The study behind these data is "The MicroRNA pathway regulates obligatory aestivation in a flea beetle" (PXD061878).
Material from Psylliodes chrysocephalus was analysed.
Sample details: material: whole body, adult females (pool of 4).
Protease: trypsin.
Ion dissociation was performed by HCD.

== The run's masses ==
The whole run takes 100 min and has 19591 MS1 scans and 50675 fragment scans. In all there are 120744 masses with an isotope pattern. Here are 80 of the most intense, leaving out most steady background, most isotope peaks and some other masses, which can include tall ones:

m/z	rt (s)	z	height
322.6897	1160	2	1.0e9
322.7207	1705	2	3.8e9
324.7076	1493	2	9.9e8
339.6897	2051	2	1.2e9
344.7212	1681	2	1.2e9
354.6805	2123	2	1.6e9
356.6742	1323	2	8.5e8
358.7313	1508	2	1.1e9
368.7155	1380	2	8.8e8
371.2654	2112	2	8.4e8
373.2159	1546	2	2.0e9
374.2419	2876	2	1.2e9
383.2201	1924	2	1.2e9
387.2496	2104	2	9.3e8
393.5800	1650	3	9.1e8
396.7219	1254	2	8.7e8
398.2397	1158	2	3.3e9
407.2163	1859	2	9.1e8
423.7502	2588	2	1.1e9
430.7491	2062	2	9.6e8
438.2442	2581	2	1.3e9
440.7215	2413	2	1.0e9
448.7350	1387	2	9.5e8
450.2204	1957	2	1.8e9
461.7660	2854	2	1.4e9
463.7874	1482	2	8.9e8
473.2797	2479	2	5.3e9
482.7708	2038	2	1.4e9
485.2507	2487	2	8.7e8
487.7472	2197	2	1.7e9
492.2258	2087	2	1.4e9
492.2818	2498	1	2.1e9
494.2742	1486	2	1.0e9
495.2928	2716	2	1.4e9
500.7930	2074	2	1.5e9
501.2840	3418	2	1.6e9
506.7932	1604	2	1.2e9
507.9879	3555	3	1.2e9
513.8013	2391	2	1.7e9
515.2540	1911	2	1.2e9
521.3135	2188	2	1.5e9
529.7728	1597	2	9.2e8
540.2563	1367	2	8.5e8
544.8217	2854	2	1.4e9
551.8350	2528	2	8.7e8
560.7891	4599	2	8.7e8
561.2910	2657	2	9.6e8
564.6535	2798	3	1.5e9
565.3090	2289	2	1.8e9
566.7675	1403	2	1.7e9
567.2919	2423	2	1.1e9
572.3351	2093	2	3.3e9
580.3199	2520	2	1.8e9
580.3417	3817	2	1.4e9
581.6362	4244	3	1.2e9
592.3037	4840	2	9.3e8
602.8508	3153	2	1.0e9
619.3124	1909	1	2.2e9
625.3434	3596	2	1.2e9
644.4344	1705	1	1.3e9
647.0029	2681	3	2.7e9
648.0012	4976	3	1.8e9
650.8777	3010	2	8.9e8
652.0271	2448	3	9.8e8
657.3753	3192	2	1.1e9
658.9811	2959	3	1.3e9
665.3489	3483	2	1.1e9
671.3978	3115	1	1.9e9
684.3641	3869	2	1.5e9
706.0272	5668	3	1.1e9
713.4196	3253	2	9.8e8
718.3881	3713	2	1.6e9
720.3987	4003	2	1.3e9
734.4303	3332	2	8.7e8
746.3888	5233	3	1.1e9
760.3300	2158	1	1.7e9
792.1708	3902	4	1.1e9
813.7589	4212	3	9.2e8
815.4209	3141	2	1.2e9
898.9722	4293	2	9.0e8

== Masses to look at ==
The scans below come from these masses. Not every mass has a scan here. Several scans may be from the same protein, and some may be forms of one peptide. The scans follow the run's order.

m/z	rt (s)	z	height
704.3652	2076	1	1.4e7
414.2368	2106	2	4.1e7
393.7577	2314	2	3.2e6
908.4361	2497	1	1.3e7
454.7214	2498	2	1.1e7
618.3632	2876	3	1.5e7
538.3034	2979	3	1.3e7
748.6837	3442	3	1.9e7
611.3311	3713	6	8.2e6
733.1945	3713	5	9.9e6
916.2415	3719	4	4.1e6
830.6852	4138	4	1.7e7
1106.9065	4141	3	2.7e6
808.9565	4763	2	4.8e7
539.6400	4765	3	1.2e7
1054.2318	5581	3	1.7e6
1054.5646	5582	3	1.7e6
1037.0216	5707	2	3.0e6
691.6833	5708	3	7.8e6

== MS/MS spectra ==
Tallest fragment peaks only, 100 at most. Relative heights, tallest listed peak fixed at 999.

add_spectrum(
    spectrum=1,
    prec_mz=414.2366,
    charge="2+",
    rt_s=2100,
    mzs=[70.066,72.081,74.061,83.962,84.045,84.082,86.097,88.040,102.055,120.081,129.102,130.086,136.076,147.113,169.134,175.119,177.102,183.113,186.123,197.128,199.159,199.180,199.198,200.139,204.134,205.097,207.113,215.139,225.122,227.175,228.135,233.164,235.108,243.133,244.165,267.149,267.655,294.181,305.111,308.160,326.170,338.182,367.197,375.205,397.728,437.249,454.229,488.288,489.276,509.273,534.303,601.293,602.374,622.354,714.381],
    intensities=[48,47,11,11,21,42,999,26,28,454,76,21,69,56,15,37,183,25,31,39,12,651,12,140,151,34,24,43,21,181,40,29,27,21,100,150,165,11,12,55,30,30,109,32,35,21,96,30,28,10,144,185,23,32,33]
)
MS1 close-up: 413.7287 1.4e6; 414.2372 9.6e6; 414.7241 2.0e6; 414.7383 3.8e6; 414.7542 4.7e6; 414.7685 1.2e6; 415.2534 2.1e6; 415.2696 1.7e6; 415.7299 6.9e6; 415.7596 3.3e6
Leading candidate: LLFSYGK [99%]
From: glutathione transferase (PSYICH_LOCUS2825, A0A9P0CIJ5)
Assignments: y1 = 147.113; y2 = 204.134; y3 = 367.197; y4 = 454.229; y5 = 601.293; y6 = 714.381; b2 = 227.175; y1-H2O = 129.102; y1-NH3 = 130.086; y2-H2O = 186.123; a2 = 199.180; internal FS-CO = 207.113; internal FS = 235.108; imm(K-NH3) = 84.082; imm(L/I) = 86.097; imm(F) = 120.081; imm(Y) = 136.076

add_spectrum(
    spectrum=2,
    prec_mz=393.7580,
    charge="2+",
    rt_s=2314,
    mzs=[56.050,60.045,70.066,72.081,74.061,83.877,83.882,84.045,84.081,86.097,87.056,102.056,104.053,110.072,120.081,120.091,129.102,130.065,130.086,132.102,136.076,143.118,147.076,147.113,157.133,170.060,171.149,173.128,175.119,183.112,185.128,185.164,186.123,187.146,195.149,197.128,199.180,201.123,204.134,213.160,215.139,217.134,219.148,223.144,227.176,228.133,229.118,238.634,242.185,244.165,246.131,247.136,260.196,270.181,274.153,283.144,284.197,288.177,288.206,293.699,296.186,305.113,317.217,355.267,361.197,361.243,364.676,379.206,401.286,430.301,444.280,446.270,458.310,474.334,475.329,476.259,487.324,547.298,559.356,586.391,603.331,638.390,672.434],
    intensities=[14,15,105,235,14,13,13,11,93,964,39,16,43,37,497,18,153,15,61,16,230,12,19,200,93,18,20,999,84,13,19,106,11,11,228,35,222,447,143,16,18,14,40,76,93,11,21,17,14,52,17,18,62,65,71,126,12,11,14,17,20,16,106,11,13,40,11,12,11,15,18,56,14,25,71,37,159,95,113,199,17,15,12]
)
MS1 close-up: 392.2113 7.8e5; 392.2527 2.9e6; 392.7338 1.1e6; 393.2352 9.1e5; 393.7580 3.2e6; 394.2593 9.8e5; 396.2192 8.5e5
Leading candidate: SLVGILGK [50%] or SIVGLIGK [50%]
The sequence fits with Ile and with Leu.
From: glutathione transferase (PSYICH_LOCUS2825, A0A9P0CIJ5)
Assignments (top candidate): y1 = 147.113; y2 = 204.134; y3 = 317.217; y4 = 430.301; y5 = 487.324; y5^2 = 244.165; y6 = 586.391; y6^2 = 293.699; b2 = 201.123; y1-H2O = 129.102; y1-NH3 = 130.086; y2-H2O = 186.123; b2-H2O = 183.112; a1 = 60.045; a2 = 173.128; internal LV-CO = 185.164; internal IL-CO = 199.180; internal LV = 213.160; internal IL = 227.176; internal LVG = 270.181; internal GIL = 284.197; imm(V) = 72.081; imm(K-NH3) = 84.081; imm(L/I) = 86.097

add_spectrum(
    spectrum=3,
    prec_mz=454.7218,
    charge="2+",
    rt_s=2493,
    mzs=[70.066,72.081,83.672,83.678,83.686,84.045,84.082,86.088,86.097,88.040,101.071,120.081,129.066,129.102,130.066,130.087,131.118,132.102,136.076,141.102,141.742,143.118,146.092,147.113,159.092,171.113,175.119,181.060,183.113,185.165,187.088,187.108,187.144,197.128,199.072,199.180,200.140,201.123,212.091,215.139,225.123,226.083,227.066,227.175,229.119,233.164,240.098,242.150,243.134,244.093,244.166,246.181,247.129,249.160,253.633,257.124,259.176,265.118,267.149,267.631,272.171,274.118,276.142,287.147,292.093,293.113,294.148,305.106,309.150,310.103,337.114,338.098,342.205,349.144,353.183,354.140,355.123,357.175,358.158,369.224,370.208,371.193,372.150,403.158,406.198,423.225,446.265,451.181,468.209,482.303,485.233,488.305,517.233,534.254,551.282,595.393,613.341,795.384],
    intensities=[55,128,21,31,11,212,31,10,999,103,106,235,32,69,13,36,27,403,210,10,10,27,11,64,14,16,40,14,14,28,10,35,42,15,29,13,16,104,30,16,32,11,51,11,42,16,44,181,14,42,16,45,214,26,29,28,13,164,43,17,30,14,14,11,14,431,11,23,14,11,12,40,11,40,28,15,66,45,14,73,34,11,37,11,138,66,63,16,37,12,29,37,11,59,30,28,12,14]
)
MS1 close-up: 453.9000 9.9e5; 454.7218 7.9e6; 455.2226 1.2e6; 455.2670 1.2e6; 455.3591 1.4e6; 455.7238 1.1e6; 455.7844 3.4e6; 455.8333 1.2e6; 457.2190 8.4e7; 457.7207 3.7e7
Leading candidate: YELQQDL [95%]
From: glutathione transferase (PSYICH_LOCUS2825, A0A9P0CIJ5)
Assignments: y1 = 132.102; y2 = 247.129; b2 = 293.113; b3 = 406.198; b4 = 534.254; y2-H2O = 229.119; y3-H2O = 357.175; y3-NH3 = 358.158; y4-H2O = 485.233; b4-NH3 = 517.233; a2 = 265.118; internal EL-CO = 215.139; internal EL-H2O = 225.123; internal LQ = 242.150; internal EL = 243.134; internal QD = 244.093; internal QQ = 257.124; internal ELQ-H2O = 353.183; internal LQQ = 370.208; internal ELQ = 371.193; internal QQD = 372.150; imm(E-H2O) = 84.045; imm(L/I) = 86.097; imm(D) = 88.040; imm(Q) = 101.071; imm(Y) = 136.076

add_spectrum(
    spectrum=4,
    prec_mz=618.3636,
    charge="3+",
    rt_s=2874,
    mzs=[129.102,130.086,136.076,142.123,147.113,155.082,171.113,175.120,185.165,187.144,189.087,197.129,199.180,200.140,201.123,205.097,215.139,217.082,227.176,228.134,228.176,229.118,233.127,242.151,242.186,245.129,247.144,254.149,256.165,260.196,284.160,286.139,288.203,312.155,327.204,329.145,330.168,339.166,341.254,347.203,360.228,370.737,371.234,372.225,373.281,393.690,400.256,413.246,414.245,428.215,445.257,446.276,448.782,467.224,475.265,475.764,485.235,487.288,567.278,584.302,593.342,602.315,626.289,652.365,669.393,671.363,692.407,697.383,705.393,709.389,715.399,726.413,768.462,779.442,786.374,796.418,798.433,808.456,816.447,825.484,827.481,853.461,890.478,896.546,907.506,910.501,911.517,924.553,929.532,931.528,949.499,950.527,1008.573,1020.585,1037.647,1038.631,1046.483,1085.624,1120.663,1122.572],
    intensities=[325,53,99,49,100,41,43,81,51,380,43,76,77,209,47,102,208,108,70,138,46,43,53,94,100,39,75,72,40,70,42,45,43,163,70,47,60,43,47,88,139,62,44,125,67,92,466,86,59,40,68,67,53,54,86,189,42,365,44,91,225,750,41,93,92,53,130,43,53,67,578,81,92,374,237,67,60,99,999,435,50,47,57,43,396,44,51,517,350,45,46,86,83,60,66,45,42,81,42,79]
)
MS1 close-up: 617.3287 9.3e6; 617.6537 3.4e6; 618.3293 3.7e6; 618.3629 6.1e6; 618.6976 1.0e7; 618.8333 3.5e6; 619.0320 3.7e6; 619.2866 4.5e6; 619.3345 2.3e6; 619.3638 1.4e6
Leading candidate: LKVVDNVGVITIDSPGVK [99%]
From: Trifunctional enzyme subunit alpha, mitochondrial (PSYICH_LOCUS4018, A0A9P0CMP8)
Assignments: y1 = 147.113; y4 = 400.256; y5 = 487.288; y6 = 602.315; y7 = 715.399; y8 = 816.447; y9 = 929.532; y11 = 1085.624; b2 = 242.186; b3 = 341.254; b6 = 669.393; b7 = 768.462; b8 = 825.484; b8^2 = 413.246; b9 = 924.553; y1-H2O = 129.102; y1-NH3 = 130.086; y6-H2O = 584.302; y7-H2O = 697.383; y8-H2O = 798.433; y9-H2O = 911.517; b6-NH3 = 652.365; b8-NH3 = 808.456; b11-H2O = 1120.663; internal PG = 155.082; internal IT-CO = 187.144; internal IT-H2O = 197.129; internal ID-CO = 201.123; internal IT = 215.139; internal ID = 229.118; internal PGV = 254.149; internal VGV = 256.165; internal TID-H2O = 312.155; internal VDN = 329.145; internal TID = 330.168; internal VVDN = 428.215

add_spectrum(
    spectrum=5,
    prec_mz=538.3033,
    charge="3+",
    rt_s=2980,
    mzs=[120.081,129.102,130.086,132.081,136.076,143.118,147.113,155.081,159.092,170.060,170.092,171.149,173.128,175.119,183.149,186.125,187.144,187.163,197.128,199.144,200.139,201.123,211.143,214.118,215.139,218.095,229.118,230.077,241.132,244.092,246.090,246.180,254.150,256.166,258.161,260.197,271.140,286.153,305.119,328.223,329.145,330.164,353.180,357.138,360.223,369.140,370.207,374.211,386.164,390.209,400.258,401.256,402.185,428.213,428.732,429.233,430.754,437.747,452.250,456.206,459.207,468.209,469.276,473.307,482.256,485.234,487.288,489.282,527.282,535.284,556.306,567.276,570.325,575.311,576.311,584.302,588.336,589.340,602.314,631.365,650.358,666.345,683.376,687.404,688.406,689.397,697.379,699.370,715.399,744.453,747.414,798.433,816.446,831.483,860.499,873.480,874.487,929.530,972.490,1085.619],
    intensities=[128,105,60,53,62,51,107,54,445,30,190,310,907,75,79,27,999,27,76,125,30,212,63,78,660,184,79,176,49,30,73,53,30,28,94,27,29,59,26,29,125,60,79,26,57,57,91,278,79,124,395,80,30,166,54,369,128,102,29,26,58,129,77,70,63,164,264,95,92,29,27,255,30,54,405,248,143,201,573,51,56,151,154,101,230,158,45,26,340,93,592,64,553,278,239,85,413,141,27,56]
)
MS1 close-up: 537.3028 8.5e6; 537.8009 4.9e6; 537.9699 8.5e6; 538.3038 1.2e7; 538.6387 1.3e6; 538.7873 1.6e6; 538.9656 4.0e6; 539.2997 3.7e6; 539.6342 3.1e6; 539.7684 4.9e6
Leading candidate: VVDNVGVITIDSPGVK picked at isotope +1 [99%]
From: Trifunctional enzyme subunit alpha, mitochondrial (PSYICH_LOCUS4018, A0A9P0CMP8)
Assignments: y1 = 147.113; y2 = 246.180; y4 = 400.258; y5 = 487.288; y6 = 602.314; y7 = 715.399; y8 = 816.446; y9 = 929.530; y11 = 1085.619; b2 = 199.144; b4 = 428.213; b5 = 527.282; b6 = 584.302; b7 = 683.376; y1-H2O = 129.102; y1-NH3 = 130.086; y5-H2O = 469.276; y8-H2O = 798.433; b6-NH3 = 567.276; b7-NH3 = 666.345; a2 = 171.149; a6 = 556.306; internal PGV = 254.150; internal VGV = 256.166; internal NVG = 271.140; internal ITI = 328.223; internal VDN = 329.145; internal TID = 330.164; internal DSPG = 357.138; internal NVGV = 370.207; internal DNVG = 386.164

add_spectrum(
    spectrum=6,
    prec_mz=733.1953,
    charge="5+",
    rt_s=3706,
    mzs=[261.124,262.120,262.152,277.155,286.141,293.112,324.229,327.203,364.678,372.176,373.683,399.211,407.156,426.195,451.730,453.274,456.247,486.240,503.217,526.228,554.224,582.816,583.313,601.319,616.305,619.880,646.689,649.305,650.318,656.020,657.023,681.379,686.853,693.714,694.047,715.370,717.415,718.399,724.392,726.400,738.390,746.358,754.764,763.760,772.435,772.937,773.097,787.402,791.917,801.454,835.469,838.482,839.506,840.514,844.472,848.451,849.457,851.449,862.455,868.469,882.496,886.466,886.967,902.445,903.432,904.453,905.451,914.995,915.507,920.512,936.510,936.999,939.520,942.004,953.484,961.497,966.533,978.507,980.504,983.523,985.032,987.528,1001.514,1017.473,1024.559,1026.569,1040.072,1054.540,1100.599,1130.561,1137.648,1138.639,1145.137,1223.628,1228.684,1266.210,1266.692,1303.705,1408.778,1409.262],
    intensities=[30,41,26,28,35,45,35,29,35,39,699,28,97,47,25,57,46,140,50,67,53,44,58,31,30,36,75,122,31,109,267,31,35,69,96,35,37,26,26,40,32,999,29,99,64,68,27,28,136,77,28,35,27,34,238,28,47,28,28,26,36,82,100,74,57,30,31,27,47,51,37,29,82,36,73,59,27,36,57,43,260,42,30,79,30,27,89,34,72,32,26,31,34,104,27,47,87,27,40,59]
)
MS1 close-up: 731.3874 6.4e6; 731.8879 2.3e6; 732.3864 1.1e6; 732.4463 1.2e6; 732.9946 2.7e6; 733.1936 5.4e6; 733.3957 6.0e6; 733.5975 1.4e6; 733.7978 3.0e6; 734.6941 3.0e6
Leading candidate: ITKEEWVTLKPTTPFGHLPILEIDGVPYSHSR picked at isotope +1 [99%]
From: glutathione transferase (PSYICH_LOCUS2825, A0A9P0CIJ5)
Assignments: y2 = 262.152; y3 = 399.211; y4 = 486.240; y5 = 649.305; y6 = 746.358; y6^2 = 373.683; y8 = 902.445; y8^2 = 451.730; y9 = 1017.473; y10 = 1130.561; y12^2 = 686.853; y14^2 = 791.917; y15^2 = 848.451; b5 = 601.319; b6 = 787.402; b7 = 886.466; b8 = 987.528; b9 = 1100.599; b10 = 1228.684; b16^2 = 914.995; b17^2 = 983.523; b17^3 = 656.020; b18^2 = 1040.072; b18^3 = 693.714; b20^2 = 1145.137; b20^3 = 763.760; b21^3 = 801.454; b22^2 = 1266.210; b22^3 = 844.472; b24^3 = 920.512; b25^2 = 1408.778; b25^3 = 939.520; y6-H2O^2 = 364.678; y17-NH3^2 = 936.999; b5-H2O = 583.313; b7-H2O = 868.469; internal PY = 261.124; internal IDG = 286.141; internal LPI = 324.229; internal KPT = 327.203; internal PILE = 453.274; internal PILEID = 681.379; b18^3 isotope = 694.047

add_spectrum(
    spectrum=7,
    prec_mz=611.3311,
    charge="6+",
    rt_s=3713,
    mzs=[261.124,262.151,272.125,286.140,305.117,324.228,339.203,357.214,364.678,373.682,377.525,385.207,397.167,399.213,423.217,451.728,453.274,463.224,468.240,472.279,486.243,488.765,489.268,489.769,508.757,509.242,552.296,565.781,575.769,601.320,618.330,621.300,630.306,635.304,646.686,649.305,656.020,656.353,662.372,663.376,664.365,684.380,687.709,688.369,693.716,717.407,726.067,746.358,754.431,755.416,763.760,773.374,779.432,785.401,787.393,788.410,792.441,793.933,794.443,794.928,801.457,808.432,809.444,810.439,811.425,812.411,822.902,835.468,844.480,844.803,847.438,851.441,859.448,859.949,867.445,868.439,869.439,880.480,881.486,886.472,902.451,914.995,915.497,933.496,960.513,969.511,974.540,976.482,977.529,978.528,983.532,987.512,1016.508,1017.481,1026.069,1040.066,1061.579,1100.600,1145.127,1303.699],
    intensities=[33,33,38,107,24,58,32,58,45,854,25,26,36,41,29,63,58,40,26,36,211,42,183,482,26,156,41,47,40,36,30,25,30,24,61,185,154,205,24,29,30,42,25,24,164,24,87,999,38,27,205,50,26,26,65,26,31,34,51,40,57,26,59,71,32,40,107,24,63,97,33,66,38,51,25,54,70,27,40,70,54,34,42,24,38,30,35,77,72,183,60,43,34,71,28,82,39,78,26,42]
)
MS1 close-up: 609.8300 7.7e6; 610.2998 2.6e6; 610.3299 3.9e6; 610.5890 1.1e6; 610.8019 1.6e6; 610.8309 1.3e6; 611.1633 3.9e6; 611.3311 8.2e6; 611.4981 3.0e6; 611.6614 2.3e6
Leading candidate: ITKEEWVTLKPTTPFGHLPILEIDGVPYSHSR picked at isotope +2 [99%]
From: glutathione transferase (PSYICH_LOCUS2825, A0A9P0CIJ5)
Assignments: y2 = 262.151; y3 = 399.213; y4 = 486.243; y5 = 649.305; y6 = 746.358; y6^2 = 373.682; y7^2 = 423.217; y8 = 902.451; y8^2 = 451.728; y9 = 1017.481; y9^2 = 509.242; y10^2 = 565.781; y10^3 = 377.525; y11^2 = 630.306; b4 = 472.279; b5 = 601.320; b6 = 787.393; b7 = 886.472; b8 = 987.512; b9 = 1100.600; b11^2 = 663.376; b16^2 = 914.995; b17^2 = 983.532; b17^3 = 656.020; b18^2 = 1040.066; b18^3 = 693.716; b19^3 = 726.067; b20^2 = 1145.127; b20^3 = 763.760; b21^3 = 801.457; y6-H2O^2 = 364.678; y11-H2O^2 = 621.300; b7-NH3 = 869.439; b8-H2O = 969.511; b13-H2O^2 = 755.416; internal PY = 261.124; internal DGV = 272.125; internal IDG = 286.140; internal LPI = 324.228; internal IDGV = 385.207; internal PILE = 453.274; internal PFGHL = 552.296; b17^3 isotope = 656.353; b16^2 isotope = 915.497

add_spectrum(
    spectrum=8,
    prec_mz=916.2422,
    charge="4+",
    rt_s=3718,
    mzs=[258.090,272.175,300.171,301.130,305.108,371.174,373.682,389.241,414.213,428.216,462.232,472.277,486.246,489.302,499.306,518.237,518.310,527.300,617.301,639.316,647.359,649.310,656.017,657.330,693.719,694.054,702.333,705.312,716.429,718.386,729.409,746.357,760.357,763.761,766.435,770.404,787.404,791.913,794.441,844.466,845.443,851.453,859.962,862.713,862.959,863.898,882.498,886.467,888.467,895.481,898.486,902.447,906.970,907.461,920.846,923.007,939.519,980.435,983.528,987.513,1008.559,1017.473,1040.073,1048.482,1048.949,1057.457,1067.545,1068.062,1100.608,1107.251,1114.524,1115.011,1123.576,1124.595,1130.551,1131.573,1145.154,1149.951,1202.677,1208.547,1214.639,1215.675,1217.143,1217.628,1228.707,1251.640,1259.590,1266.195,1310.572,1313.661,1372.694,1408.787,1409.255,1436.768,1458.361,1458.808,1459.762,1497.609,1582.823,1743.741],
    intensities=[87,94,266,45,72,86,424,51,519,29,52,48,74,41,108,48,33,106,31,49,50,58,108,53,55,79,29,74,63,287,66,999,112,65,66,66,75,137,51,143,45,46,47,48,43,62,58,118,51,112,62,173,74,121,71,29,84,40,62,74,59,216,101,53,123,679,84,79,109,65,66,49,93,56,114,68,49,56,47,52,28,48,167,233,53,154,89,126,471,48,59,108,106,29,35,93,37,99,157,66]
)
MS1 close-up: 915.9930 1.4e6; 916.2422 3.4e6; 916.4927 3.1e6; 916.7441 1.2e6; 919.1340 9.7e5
Leading candidate: ITKEEWVTLKPTTPFGHLPILEIDGVPYSHSR picked at isotope +1 [99%]
From: glutathione transferase (PSYICH_LOCUS2825, A0A9P0CIJ5)
Assignments: y4 = 486.246; y5 = 649.310; y6 = 746.357; y6^2 = 373.682; y7 = 845.443; y8 = 902.447; y9 = 1017.473; y10 = 1130.551; y11 = 1259.590; y12 = 1372.694; y14 = 1582.823; y14^2 = 791.913; y19^2 = 1067.545; y22^2 = 1217.143; b4 = 472.277; b6 = 787.404; b7 = 886.467; b8 = 987.513; b9 = 1100.608; b10 = 1228.707; b17^2 = 983.528; b17^3 = 656.017; b18^2 = 1040.073; b18^3 = 693.719; b20^2 = 1145.154; b20^3 = 763.761; b22^2 = 1266.195; b22^3 = 844.466; b25^2 = 1408.787; b25^3 = 939.519; y7-H2O^2 = 414.213; b18^3 isotope = 694.054

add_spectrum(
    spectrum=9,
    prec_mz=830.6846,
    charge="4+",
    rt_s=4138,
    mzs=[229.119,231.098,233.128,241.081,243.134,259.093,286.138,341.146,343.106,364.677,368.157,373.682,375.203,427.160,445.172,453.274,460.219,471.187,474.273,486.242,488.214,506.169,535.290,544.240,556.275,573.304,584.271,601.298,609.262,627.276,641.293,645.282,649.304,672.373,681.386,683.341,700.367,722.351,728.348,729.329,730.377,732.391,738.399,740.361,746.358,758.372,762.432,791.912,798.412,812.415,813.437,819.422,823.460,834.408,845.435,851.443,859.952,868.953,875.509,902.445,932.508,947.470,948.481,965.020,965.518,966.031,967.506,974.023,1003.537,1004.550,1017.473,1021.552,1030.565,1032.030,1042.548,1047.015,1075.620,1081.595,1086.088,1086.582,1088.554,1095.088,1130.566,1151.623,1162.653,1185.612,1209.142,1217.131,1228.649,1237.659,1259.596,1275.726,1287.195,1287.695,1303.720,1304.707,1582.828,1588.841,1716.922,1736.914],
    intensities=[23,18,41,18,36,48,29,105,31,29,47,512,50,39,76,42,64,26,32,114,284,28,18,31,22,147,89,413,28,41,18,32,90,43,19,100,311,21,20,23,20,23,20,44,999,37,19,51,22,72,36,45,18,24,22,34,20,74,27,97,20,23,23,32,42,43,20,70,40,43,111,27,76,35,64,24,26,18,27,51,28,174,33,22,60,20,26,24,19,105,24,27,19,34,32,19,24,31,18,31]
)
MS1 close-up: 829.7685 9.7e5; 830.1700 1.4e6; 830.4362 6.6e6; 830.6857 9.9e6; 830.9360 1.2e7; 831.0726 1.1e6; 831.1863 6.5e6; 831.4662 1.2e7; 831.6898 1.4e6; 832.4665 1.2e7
Leading candidate: EEWVTLKPTTPFGHLPILEIDGVPYSHSR picked at isotope +1 [99%]
From: glutathione transferase (PSYICH_LOCUS2825, A0A9P0CIJ5)
Assignments: y4 = 486.242; y5 = 649.304; y6 = 746.358; y6^2 = 373.682; y7 = 845.435; y8 = 902.445; y9 = 1017.473; y10 = 1130.566; y11 = 1259.596; y14 = 1582.828; y14^2 = 791.912; y22^2 = 1217.131; b2 = 259.093; b3 = 445.172; b4 = 544.240; b5 = 645.282; b6 = 758.372; b10 = 1185.612; b14^2 = 812.415; b15 = 1736.914; b15^2 = 868.953; b17^2 = 974.023; b18^2 = 1030.565; b19^2 = 1095.088; b20^2 = 1151.623; b21^2 = 1209.142; b22^2 = 1237.659; b23^2 = 1287.195; y6-H2O = 728.348; y6-NH3 = 729.329; y6-H2O^2 = 364.677; b2-H2O = 241.081; b3-H2O = 427.160; b5-H2O = 627.276; b6-H2O = 740.361; b8-H2O = 965.518; b15-H2O^2 = 859.952; b17-H2O^2 = 965.020; b18-H2O^2 = 1021.552; b19-H2O^2 = 1086.088; b19-NH3^2 = 1086.582; b22-H2O^2 = 1228.649; a2 = 231.098; a6 = 730.377; internal ID = 229.119; internal LE = 243.134; internal IDG = 286.138; internal PILE = 453.274; internal PTTPFG = 601.298; internal PILEID = 681.386; b23^2 isotope = 1287.695

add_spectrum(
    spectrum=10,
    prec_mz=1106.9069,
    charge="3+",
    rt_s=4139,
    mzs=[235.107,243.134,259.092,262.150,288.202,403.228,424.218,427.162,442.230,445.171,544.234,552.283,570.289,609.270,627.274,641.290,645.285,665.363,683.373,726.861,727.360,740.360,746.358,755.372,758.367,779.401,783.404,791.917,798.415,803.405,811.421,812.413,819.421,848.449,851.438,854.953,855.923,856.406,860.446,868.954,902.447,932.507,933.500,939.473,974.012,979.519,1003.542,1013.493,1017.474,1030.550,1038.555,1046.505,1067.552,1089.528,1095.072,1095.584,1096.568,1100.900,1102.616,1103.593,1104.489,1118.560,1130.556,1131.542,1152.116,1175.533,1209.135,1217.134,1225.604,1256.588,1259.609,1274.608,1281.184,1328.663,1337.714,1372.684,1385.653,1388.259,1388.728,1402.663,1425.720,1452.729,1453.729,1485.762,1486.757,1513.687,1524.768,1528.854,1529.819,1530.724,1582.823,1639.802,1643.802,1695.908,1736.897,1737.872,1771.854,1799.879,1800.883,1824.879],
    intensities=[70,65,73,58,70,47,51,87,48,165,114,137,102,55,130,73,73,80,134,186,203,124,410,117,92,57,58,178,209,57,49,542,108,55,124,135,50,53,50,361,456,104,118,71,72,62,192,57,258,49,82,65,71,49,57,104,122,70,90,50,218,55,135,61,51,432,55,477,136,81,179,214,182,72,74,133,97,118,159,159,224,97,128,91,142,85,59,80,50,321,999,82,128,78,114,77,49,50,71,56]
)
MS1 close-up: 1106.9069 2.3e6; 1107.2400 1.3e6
Leading candidate: EEWVTLKPTTPFGHLPILEIDGVPYSHSR [99%]
From: glutathione transferase (PSYICH_LOCUS2825, A0A9P0CIJ5)
Assignments: y2 = 262.150; y6 = 746.358; y8 = 902.447; y9 = 1017.474; y10 = 1130.556; y11 = 1259.609; y12 = 1372.684; y13 = 1485.762; y14 = 1582.823; y14^2 = 791.917; y15 = 1695.908; y15^2 = 848.449; y19^2 = 1067.552; y22^2 = 1217.134; y23^2 = 1281.184; y24^2 = 1337.714; y25^2 = 1388.259; b2 = 259.092; b3 = 445.171; b4 = 544.234; b5 = 645.285; b6 = 758.367; b13 = 1486.757; b14^2 = 812.413; b15 = 1736.897; b15^2 = 868.954; b17^2 = 974.012; b18^2 = 1030.550; b19^2 = 1095.072; b21^2 = 1209.135; y4-NH3^2 = 235.107; y14-NH3^2 = 783.404; b3-H2O = 427.162; b5-H2O = 627.274; b6-H2O = 740.360; b14-H2O^2 = 803.405; b15-NH3^2 = 860.446; prec-H2O^3 = 1100.900; internal LE = 243.134
Probably mixed in: SSGSAGGADVSIEYSADLTALSR, charge 2, m/z 1107.53; its peaks: y9 = 933.500; y10 = 1096.568; y11 = 1225.604; y13 = 1425.720

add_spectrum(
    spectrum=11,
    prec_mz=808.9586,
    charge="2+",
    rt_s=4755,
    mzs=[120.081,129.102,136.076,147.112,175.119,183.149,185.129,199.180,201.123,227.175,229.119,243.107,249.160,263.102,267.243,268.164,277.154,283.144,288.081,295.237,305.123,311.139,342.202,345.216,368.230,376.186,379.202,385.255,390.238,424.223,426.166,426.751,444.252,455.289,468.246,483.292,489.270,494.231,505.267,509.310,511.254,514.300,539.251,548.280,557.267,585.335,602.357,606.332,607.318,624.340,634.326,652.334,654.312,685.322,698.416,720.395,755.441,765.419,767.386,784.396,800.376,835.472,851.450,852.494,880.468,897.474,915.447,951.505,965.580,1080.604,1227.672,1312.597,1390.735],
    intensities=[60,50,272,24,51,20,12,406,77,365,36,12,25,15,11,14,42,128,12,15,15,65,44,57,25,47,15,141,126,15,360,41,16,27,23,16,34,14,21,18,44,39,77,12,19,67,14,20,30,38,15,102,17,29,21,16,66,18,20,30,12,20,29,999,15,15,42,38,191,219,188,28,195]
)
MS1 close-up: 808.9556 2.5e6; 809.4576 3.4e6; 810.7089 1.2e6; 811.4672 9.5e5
Leading candidate: LIYFDLPGLAEPIR [99%]
From: glutathione transferase (PSYICH_LOCUS2825, A0A9P0CIJ5)
Assignments: y1 = 175.119; y3 = 385.255; y4 = 514.300; y5 = 585.335; y6 = 698.416; y7 = 755.441; y8 = 852.494; y8^2 = 426.751; y9 = 965.580; y9^2 = 483.292; y10 = 1080.604; y11 = 1227.672; y12 = 1390.735; b2 = 227.175; b3 = 390.238; b5 = 652.334; b6 = 765.419; y3-NH3 = 368.230; y8-NH3 = 835.472; b5-H2O = 634.326; a2 = 199.180; a5 = 624.340; internal LA = 185.129; internal DL-CO = 201.123; internal DL = 229.119; internal IY-CO = 249.160; internal FD = 263.102; internal LPG = 268.164; internal IY = 277.154; internal YF-CO = 283.144; internal YF = 311.139; internal FDL = 376.186; internal IYF = 424.223; internal YFD = 426.166; internal PGLAE = 468.246; internal IYFD = 539.251; imm(F) = 120.081; imm(Y) = 136.076

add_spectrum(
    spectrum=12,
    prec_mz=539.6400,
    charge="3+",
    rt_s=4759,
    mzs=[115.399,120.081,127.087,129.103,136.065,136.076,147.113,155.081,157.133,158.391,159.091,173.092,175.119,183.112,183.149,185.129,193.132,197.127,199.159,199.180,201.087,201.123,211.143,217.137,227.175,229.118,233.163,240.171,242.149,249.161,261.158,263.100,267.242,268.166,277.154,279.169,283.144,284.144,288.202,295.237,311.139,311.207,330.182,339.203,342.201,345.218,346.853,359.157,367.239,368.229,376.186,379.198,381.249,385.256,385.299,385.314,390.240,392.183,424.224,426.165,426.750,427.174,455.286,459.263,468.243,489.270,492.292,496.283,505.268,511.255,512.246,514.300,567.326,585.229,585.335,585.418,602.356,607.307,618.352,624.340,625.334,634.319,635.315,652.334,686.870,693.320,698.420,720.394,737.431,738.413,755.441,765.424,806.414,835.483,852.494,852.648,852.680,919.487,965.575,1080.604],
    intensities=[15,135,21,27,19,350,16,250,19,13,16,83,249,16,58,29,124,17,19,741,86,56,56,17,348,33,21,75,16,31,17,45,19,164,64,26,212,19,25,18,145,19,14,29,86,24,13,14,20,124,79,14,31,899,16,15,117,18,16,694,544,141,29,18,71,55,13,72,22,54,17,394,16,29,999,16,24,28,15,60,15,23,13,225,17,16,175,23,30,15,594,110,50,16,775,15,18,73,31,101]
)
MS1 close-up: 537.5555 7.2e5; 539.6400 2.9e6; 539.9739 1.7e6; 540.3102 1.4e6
Same neutral mass as scan 11, at another charge and at about the same time. The peaks in common include that scan's y4, y5, y6, y7, y8, y8^2, y9 and y10.
Leading candidate: LIYFDLPGLAEPIR [99%]
From: glutathione transferase (PSYICH_LOCUS2825, A0A9P0CIJ5)
Assignments: y1 = 175.119; y2 = 288.202; y3 = 385.256; y3^2 = 193.132; y4 = 514.300; y5 = 585.335; y6 = 698.420; y7 = 755.441; y8 = 852.494; y8^2 = 426.750; y9 = 965.575; y10 = 1080.604; b2 = 227.175; b3 = 390.240; b5 = 652.334; b6 = 765.424; b8 = 919.487; y3-NH3 = 368.229; y4-H2O = 496.283; y5-H2O = 567.326; y7-H2O = 737.431; y7-NH3 = 738.413; y12-H2O^2 = 686.870; b5-H2O = 634.319; a2 = 199.180; a5 = 624.340; internal PG-CO = 127.087; internal PG = 155.081; internal LA-CO = 157.133; internal AE-CO = 173.092; internal LP-CO = 183.149; internal LA = 185.129; internal AE = 201.087; internal DL-CO = 201.123; internal LP = 211.143; internal DL = 229.118; internal GLA = 242.149; internal IY-CO = 249.161; internal FD = 263.100; internal LPG = 268.166; internal IY = 277.154; internal YF-CO = 283.144; internal YF = 311.139; internal PGLA = 339.203; internal FDL = 376.186; internal LPGL = 381.249; internal IYF = 424.224; internal YFD = 426.165; internal PGLAE = 468.243; imm(F) = 120.081; imm(Y) = 136.076

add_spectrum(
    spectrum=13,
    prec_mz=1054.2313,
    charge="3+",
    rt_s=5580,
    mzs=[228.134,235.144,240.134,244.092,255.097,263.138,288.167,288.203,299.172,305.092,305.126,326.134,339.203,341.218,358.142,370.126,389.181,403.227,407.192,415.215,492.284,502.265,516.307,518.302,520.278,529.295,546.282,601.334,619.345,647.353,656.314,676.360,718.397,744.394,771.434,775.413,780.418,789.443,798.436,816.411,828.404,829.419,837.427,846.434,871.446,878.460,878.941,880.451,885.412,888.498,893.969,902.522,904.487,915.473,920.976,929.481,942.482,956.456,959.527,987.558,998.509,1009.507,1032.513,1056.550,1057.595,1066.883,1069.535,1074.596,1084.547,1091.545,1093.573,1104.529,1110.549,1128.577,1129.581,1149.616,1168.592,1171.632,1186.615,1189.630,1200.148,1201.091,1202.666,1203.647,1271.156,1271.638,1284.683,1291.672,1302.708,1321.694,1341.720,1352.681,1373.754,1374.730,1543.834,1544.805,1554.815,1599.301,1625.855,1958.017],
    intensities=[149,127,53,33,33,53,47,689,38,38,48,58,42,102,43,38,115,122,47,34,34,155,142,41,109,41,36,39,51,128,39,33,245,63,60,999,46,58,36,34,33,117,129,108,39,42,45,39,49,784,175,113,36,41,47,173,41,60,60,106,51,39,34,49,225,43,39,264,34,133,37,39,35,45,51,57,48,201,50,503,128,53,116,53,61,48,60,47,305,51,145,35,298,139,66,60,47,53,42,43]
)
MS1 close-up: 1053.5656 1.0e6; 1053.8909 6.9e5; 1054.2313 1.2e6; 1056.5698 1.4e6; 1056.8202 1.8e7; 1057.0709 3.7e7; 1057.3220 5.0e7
Leading candidate: YVGSIVGLIGKDPMENLAIDSVLGAMLDIR picked at isotope +1 [99%]
From: glutathione transferase (PSYICH_LOCUS2825, A0A9P0CIJ5)
Assignments: y2 = 288.203; y3 = 403.227; y4 = 516.307; y5 = 647.353; y6 = 718.397; y7 = 775.413; y8 = 888.498; y9 = 987.558; y10 = 1074.596; y11 = 1189.630; y12 = 1302.708; y13 = 1373.754; y18 = 1958.017; y21^2 = 1129.581; y24^2 = 1271.156; b2 = 263.138; b4 = 407.192; b5 = 520.278; b6 = 619.345; b7 = 676.360; b8 = 789.443; b9 = 902.522; b12 = 1202.666; b15^2 = 780.418; b16^2 = 837.427; b17^2 = 893.969; b18^2 = 929.481; y10-NH3^2 = 529.295; y11-H2O = 1171.632; y12-H2O = 1284.683; b4-H2O = 389.181; b5-H2O = 502.265; b6-H2O = 601.334; b8-H2O = 771.434; b18-NH3^2 = 920.976; a2 = 235.144; a5 = 492.284; internal NL = 228.134; internal EN = 244.092; internal NLA = 299.172; internal GLIG = 341.218; internal PME = 358.142; internal IDSV = 415.215

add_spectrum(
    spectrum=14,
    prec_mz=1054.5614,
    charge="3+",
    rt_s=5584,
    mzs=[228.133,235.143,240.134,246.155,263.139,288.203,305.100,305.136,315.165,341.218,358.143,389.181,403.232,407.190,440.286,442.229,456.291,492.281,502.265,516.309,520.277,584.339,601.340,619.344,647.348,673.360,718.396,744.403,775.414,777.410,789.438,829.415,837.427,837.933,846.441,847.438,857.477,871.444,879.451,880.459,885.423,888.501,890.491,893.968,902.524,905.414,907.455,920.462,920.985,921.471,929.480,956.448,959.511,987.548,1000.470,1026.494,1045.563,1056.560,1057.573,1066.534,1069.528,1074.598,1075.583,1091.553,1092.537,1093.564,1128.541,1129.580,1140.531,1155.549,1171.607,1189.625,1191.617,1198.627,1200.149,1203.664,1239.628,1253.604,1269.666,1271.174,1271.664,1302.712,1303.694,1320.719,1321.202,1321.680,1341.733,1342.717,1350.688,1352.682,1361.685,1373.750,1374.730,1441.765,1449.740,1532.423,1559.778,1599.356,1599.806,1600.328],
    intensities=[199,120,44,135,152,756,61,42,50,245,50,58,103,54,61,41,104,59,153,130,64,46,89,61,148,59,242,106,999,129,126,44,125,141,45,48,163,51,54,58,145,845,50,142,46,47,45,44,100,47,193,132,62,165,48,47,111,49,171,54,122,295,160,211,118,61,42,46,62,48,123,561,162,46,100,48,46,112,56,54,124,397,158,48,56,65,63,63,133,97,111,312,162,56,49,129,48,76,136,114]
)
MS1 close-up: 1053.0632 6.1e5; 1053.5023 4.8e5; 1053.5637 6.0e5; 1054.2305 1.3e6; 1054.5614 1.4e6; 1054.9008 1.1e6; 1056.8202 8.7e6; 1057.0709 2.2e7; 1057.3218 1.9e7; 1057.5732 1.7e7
Leading candidate: YVGSIVGLIGKDPMENLAIDSVLGAMLDIR picked at isotope +2 [95%]
From: glutathione transferase (PSYICH_LOCUS2825, A0A9P0CIJ5)
Assignments: y2 = 288.203; y3 = 403.232; y4 = 516.309; y5 = 647.348; y6 = 718.396; y7 = 775.414; y8 = 888.501; y9 = 987.548; y10 = 1074.598; y11 = 1189.625; y12 = 1302.712; y13 = 1373.750; y21^2 = 1129.580; y24^2 = 1271.174; y25^2 = 1320.719; b2 = 263.139; b4 = 407.190; b5 = 520.277; b6 = 619.344; b8 = 789.438; b9 = 902.524; b16^2 = 837.427; b17^2 = 893.968; b18^2 = 929.480; y10-NH3 = 1057.573; y11-H2O = 1171.607; y20-NH3^2 = 1092.537; b4-H2O = 389.181; b5-H2O = 502.265; b6-H2O = 601.340; b18-NH3^2 = 920.985; a2 = 235.143; a5 = 492.281; internal NL = 228.133; internal GLIG = 341.218; internal PME = 358.143; b16^2 isotope = 837.933

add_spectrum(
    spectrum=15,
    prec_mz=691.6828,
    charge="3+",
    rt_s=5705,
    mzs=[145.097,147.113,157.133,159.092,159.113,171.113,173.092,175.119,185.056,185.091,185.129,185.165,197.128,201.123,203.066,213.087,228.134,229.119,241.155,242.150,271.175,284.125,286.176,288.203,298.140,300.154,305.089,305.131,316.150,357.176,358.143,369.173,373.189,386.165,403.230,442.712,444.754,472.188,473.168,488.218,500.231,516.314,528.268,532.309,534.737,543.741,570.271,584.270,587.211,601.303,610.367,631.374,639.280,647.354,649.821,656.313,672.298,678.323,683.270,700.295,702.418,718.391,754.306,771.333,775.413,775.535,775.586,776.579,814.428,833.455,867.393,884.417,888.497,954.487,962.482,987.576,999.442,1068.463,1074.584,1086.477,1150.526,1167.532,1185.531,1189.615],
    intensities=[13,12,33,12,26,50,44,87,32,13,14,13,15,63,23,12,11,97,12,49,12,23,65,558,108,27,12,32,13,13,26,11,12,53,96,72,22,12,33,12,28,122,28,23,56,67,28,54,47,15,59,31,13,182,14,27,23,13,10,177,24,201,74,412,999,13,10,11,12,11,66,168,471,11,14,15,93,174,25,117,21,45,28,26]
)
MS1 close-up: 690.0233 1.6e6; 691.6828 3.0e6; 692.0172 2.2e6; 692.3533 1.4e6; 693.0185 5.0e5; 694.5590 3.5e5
Leading candidate: DPMENLAIDSVLGAMLDIR [98%]
From: glutathione transferase (PSYICH_LOCUS2825, A0A9P0CIJ5)
Assignments: y1 = 175.119; y2 = 288.203; y3 = 403.230; y4 = 516.314; y5 = 647.354; y6 = 718.391; y7 = 775.413; y8 = 888.497; y8^2 = 444.754; y11 = 1189.615; b2 = 213.087; b4 = 473.168; b5 = 587.211; b6 = 700.295; b7 = 771.333; b8 = 884.417; b9 = 999.442; b10 = 1086.477; y2-NH3 = 271.175; b6-NH3 = 683.270; b7-NH3 = 754.306; b8-NH3 = 867.393; b10-H2O = 1068.463; b11-H2O = 1167.532; a2 = 185.091; a6 = 672.298; internal LA-CO = 157.133; internal LG = 171.113; internal DS-H2O = 185.056; internal LA = 185.129; internal ID-CO = 201.123; internal DS = 203.066; internal NL = 228.134; internal ID = 229.119; internal LGA = 242.150; internal IDS-H2O = 298.140; internal AID = 300.154; internal IDS = 316.150; internal ENL = 357.176; internal PME = 358.143; internal LGAM = 373.189; internal PMEN = 472.188; internal MENL = 488.218

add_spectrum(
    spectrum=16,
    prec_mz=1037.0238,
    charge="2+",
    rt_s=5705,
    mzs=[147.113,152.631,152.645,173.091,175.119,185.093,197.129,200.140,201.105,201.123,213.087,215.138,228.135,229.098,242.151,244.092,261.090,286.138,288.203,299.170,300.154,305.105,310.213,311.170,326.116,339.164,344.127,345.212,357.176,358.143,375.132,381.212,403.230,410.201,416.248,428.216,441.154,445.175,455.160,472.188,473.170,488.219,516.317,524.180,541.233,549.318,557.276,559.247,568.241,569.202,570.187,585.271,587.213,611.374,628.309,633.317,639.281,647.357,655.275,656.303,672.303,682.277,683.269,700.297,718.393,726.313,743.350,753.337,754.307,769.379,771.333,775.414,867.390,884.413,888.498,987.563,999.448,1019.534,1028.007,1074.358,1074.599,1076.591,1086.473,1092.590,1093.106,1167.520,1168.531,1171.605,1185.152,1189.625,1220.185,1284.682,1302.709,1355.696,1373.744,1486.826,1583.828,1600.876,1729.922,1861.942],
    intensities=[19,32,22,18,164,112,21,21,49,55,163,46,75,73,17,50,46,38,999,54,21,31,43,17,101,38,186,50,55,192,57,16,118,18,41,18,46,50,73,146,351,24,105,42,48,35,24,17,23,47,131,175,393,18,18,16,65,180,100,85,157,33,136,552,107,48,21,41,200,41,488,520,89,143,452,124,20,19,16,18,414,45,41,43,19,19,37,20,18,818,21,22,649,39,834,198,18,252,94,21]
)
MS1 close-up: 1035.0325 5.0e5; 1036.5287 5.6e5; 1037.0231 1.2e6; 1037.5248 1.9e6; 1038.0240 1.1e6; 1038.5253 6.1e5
Same neutral mass as scan 15, in a different charge state and at about the same time. Recurring here: scan 15's y2, y3, y4, y5, y6, y7, y8 and y11.
Leading candidate: DPMENLAIDSVLGAMLDIR [99%]
From: glutathione transferase (PSYICH_LOCUS2825, A0A9P0CIJ5)
Assignments: y1 = 175.119; y2 = 288.203; y3 = 403.230; y4 = 516.317; y5 = 647.357; y6 = 718.393; y7 = 775.414; y8 = 888.498; y9 = 987.563; y10 = 1074.599; y11 = 1189.625; y12 = 1302.709; y13 = 1373.744; y14 = 1486.826; y15 = 1600.876; y16 = 1729.922; b2 = 213.087; b3 = 344.127; b4 = 473.170; b5 = 587.213; b6 = 700.297; b7 = 771.333; b8 = 884.413; b9 = 999.448; b10 = 1086.473; y11-H2O = 1171.605; b3-H2O = 326.116; b4-H2O = 455.160; b5-H2O = 569.202; b5-NH3 = 570.187; b6-NH3 = 683.269; b7-NH3 = 754.307; b8-NH3 = 867.390; a2 = 185.093; a4 = 445.175; a6 = 672.303; prec-H2O^2 = 1028.007; internal NL-CO = 200.140; internal PM-CO = 201.105; internal NL = 228.135; internal PM = 229.098; internal LGA = 242.151; internal EN = 244.092; internal ME = 261.090; internal NLA = 299.170; internal AID = 300.154; internal ENL-H2O = 339.164; internal ENL = 357.176; internal PME = 358.143; internal MEN = 375.132; internal ENLA = 428.216; internal PMEN = 472.188; internal MENL = 488.219; internal PMENL = 585.271; internal PMENLA = 656.303

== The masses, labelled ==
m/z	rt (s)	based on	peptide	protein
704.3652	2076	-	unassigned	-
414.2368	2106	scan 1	LLFSYGK	glutathione transferase (A0A9P0CIJ5)
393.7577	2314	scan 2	SLVGILGK (I or L uncertain)	glutathione transferase (A0A9P0CIJ5)
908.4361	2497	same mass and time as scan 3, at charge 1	YELQQDL	glutathione transferase (A0A9P0CIJ5)
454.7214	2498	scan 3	YELQQDL	glutathione transferase (A0A9P0CIJ5)
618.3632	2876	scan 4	LKVVDNVGVITIDSPGVK	Trifunctional enzyme subunit alpha, mitochondrial (A0A9P0CMP8)
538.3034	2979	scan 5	VVDNVGVITIDSPGVK picked at isotope +1	Trifunctional enzyme subunit alpha, mitochondrial (A0A9P0CMP8)
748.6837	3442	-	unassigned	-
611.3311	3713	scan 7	ITKEEWVTLKPTTPFGHLPILEIDGVPYSHSR picked at isotope +2	glutathione transferase (A0A9P0CIJ5)
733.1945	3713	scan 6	ITKEEWVTLKPTTPFGHLPILEIDGVPYSHSR picked at isotope +1	glutathione transferase (A0A9P0CIJ5)
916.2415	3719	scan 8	ITKEEWVTLKPTTPFGHLPILEIDGVPYSHSR picked at isotope +1	glutathione transferase (A0A9P0CIJ5)
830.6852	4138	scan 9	EEWVTLKPTTPFGHLPILEIDGVPYSHSR picked at isotope +1	glutathione transferase (A0A9P0CIJ5)
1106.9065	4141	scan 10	EEWVTLKPTTPFGHLPILEIDGVPYSHSR	glutathione transferase (A0A9P0CIJ5)
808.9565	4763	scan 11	LIYFDLPGLAEPIR	glutathione transferase (A0A9P0CIJ5)
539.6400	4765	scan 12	LIYFDLPGLAEPIR	glutathione transferase (A0A9P0CIJ5)
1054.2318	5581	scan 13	YVGSIVGLIGKDPMENLAIDSVLGAMLDIR picked at isotope +1	glutathione transferase (A0A9P0CIJ5)
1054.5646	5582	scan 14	YVGSIVGLIGKDPMENLAIDSVLGAMLDIR picked at isotope +2	glutathione transferase (A0A9P0CIJ5)
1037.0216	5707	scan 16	DPMENLAIDSVLGAMLDIR	glutathione transferase (A0A9P0CIJ5)
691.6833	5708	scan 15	DPMENLAIDSVLGAMLDIR	glutathione transferase (A0A9P0CIJ5)

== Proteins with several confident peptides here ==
- Scans 1, 2, 3, 6, 7, 8, 9, 10, 11, 12, 13, 14, 15 and 16: 8 peptides of glutathione transferase (PSYICH_LOCUS2825, A0A9P0CIJ5). These scans cover residues 6-26, 34-65, 70-99 and 206-212 of its 212 residues.
- Scans 4 and 5: 2 peptides of Trifunctional enzyme subunit alpha, mitochondrial (PSYICH_LOCUS4018, A0A9P0CMP8). These scans cover residues 38-55 of its 758 residues.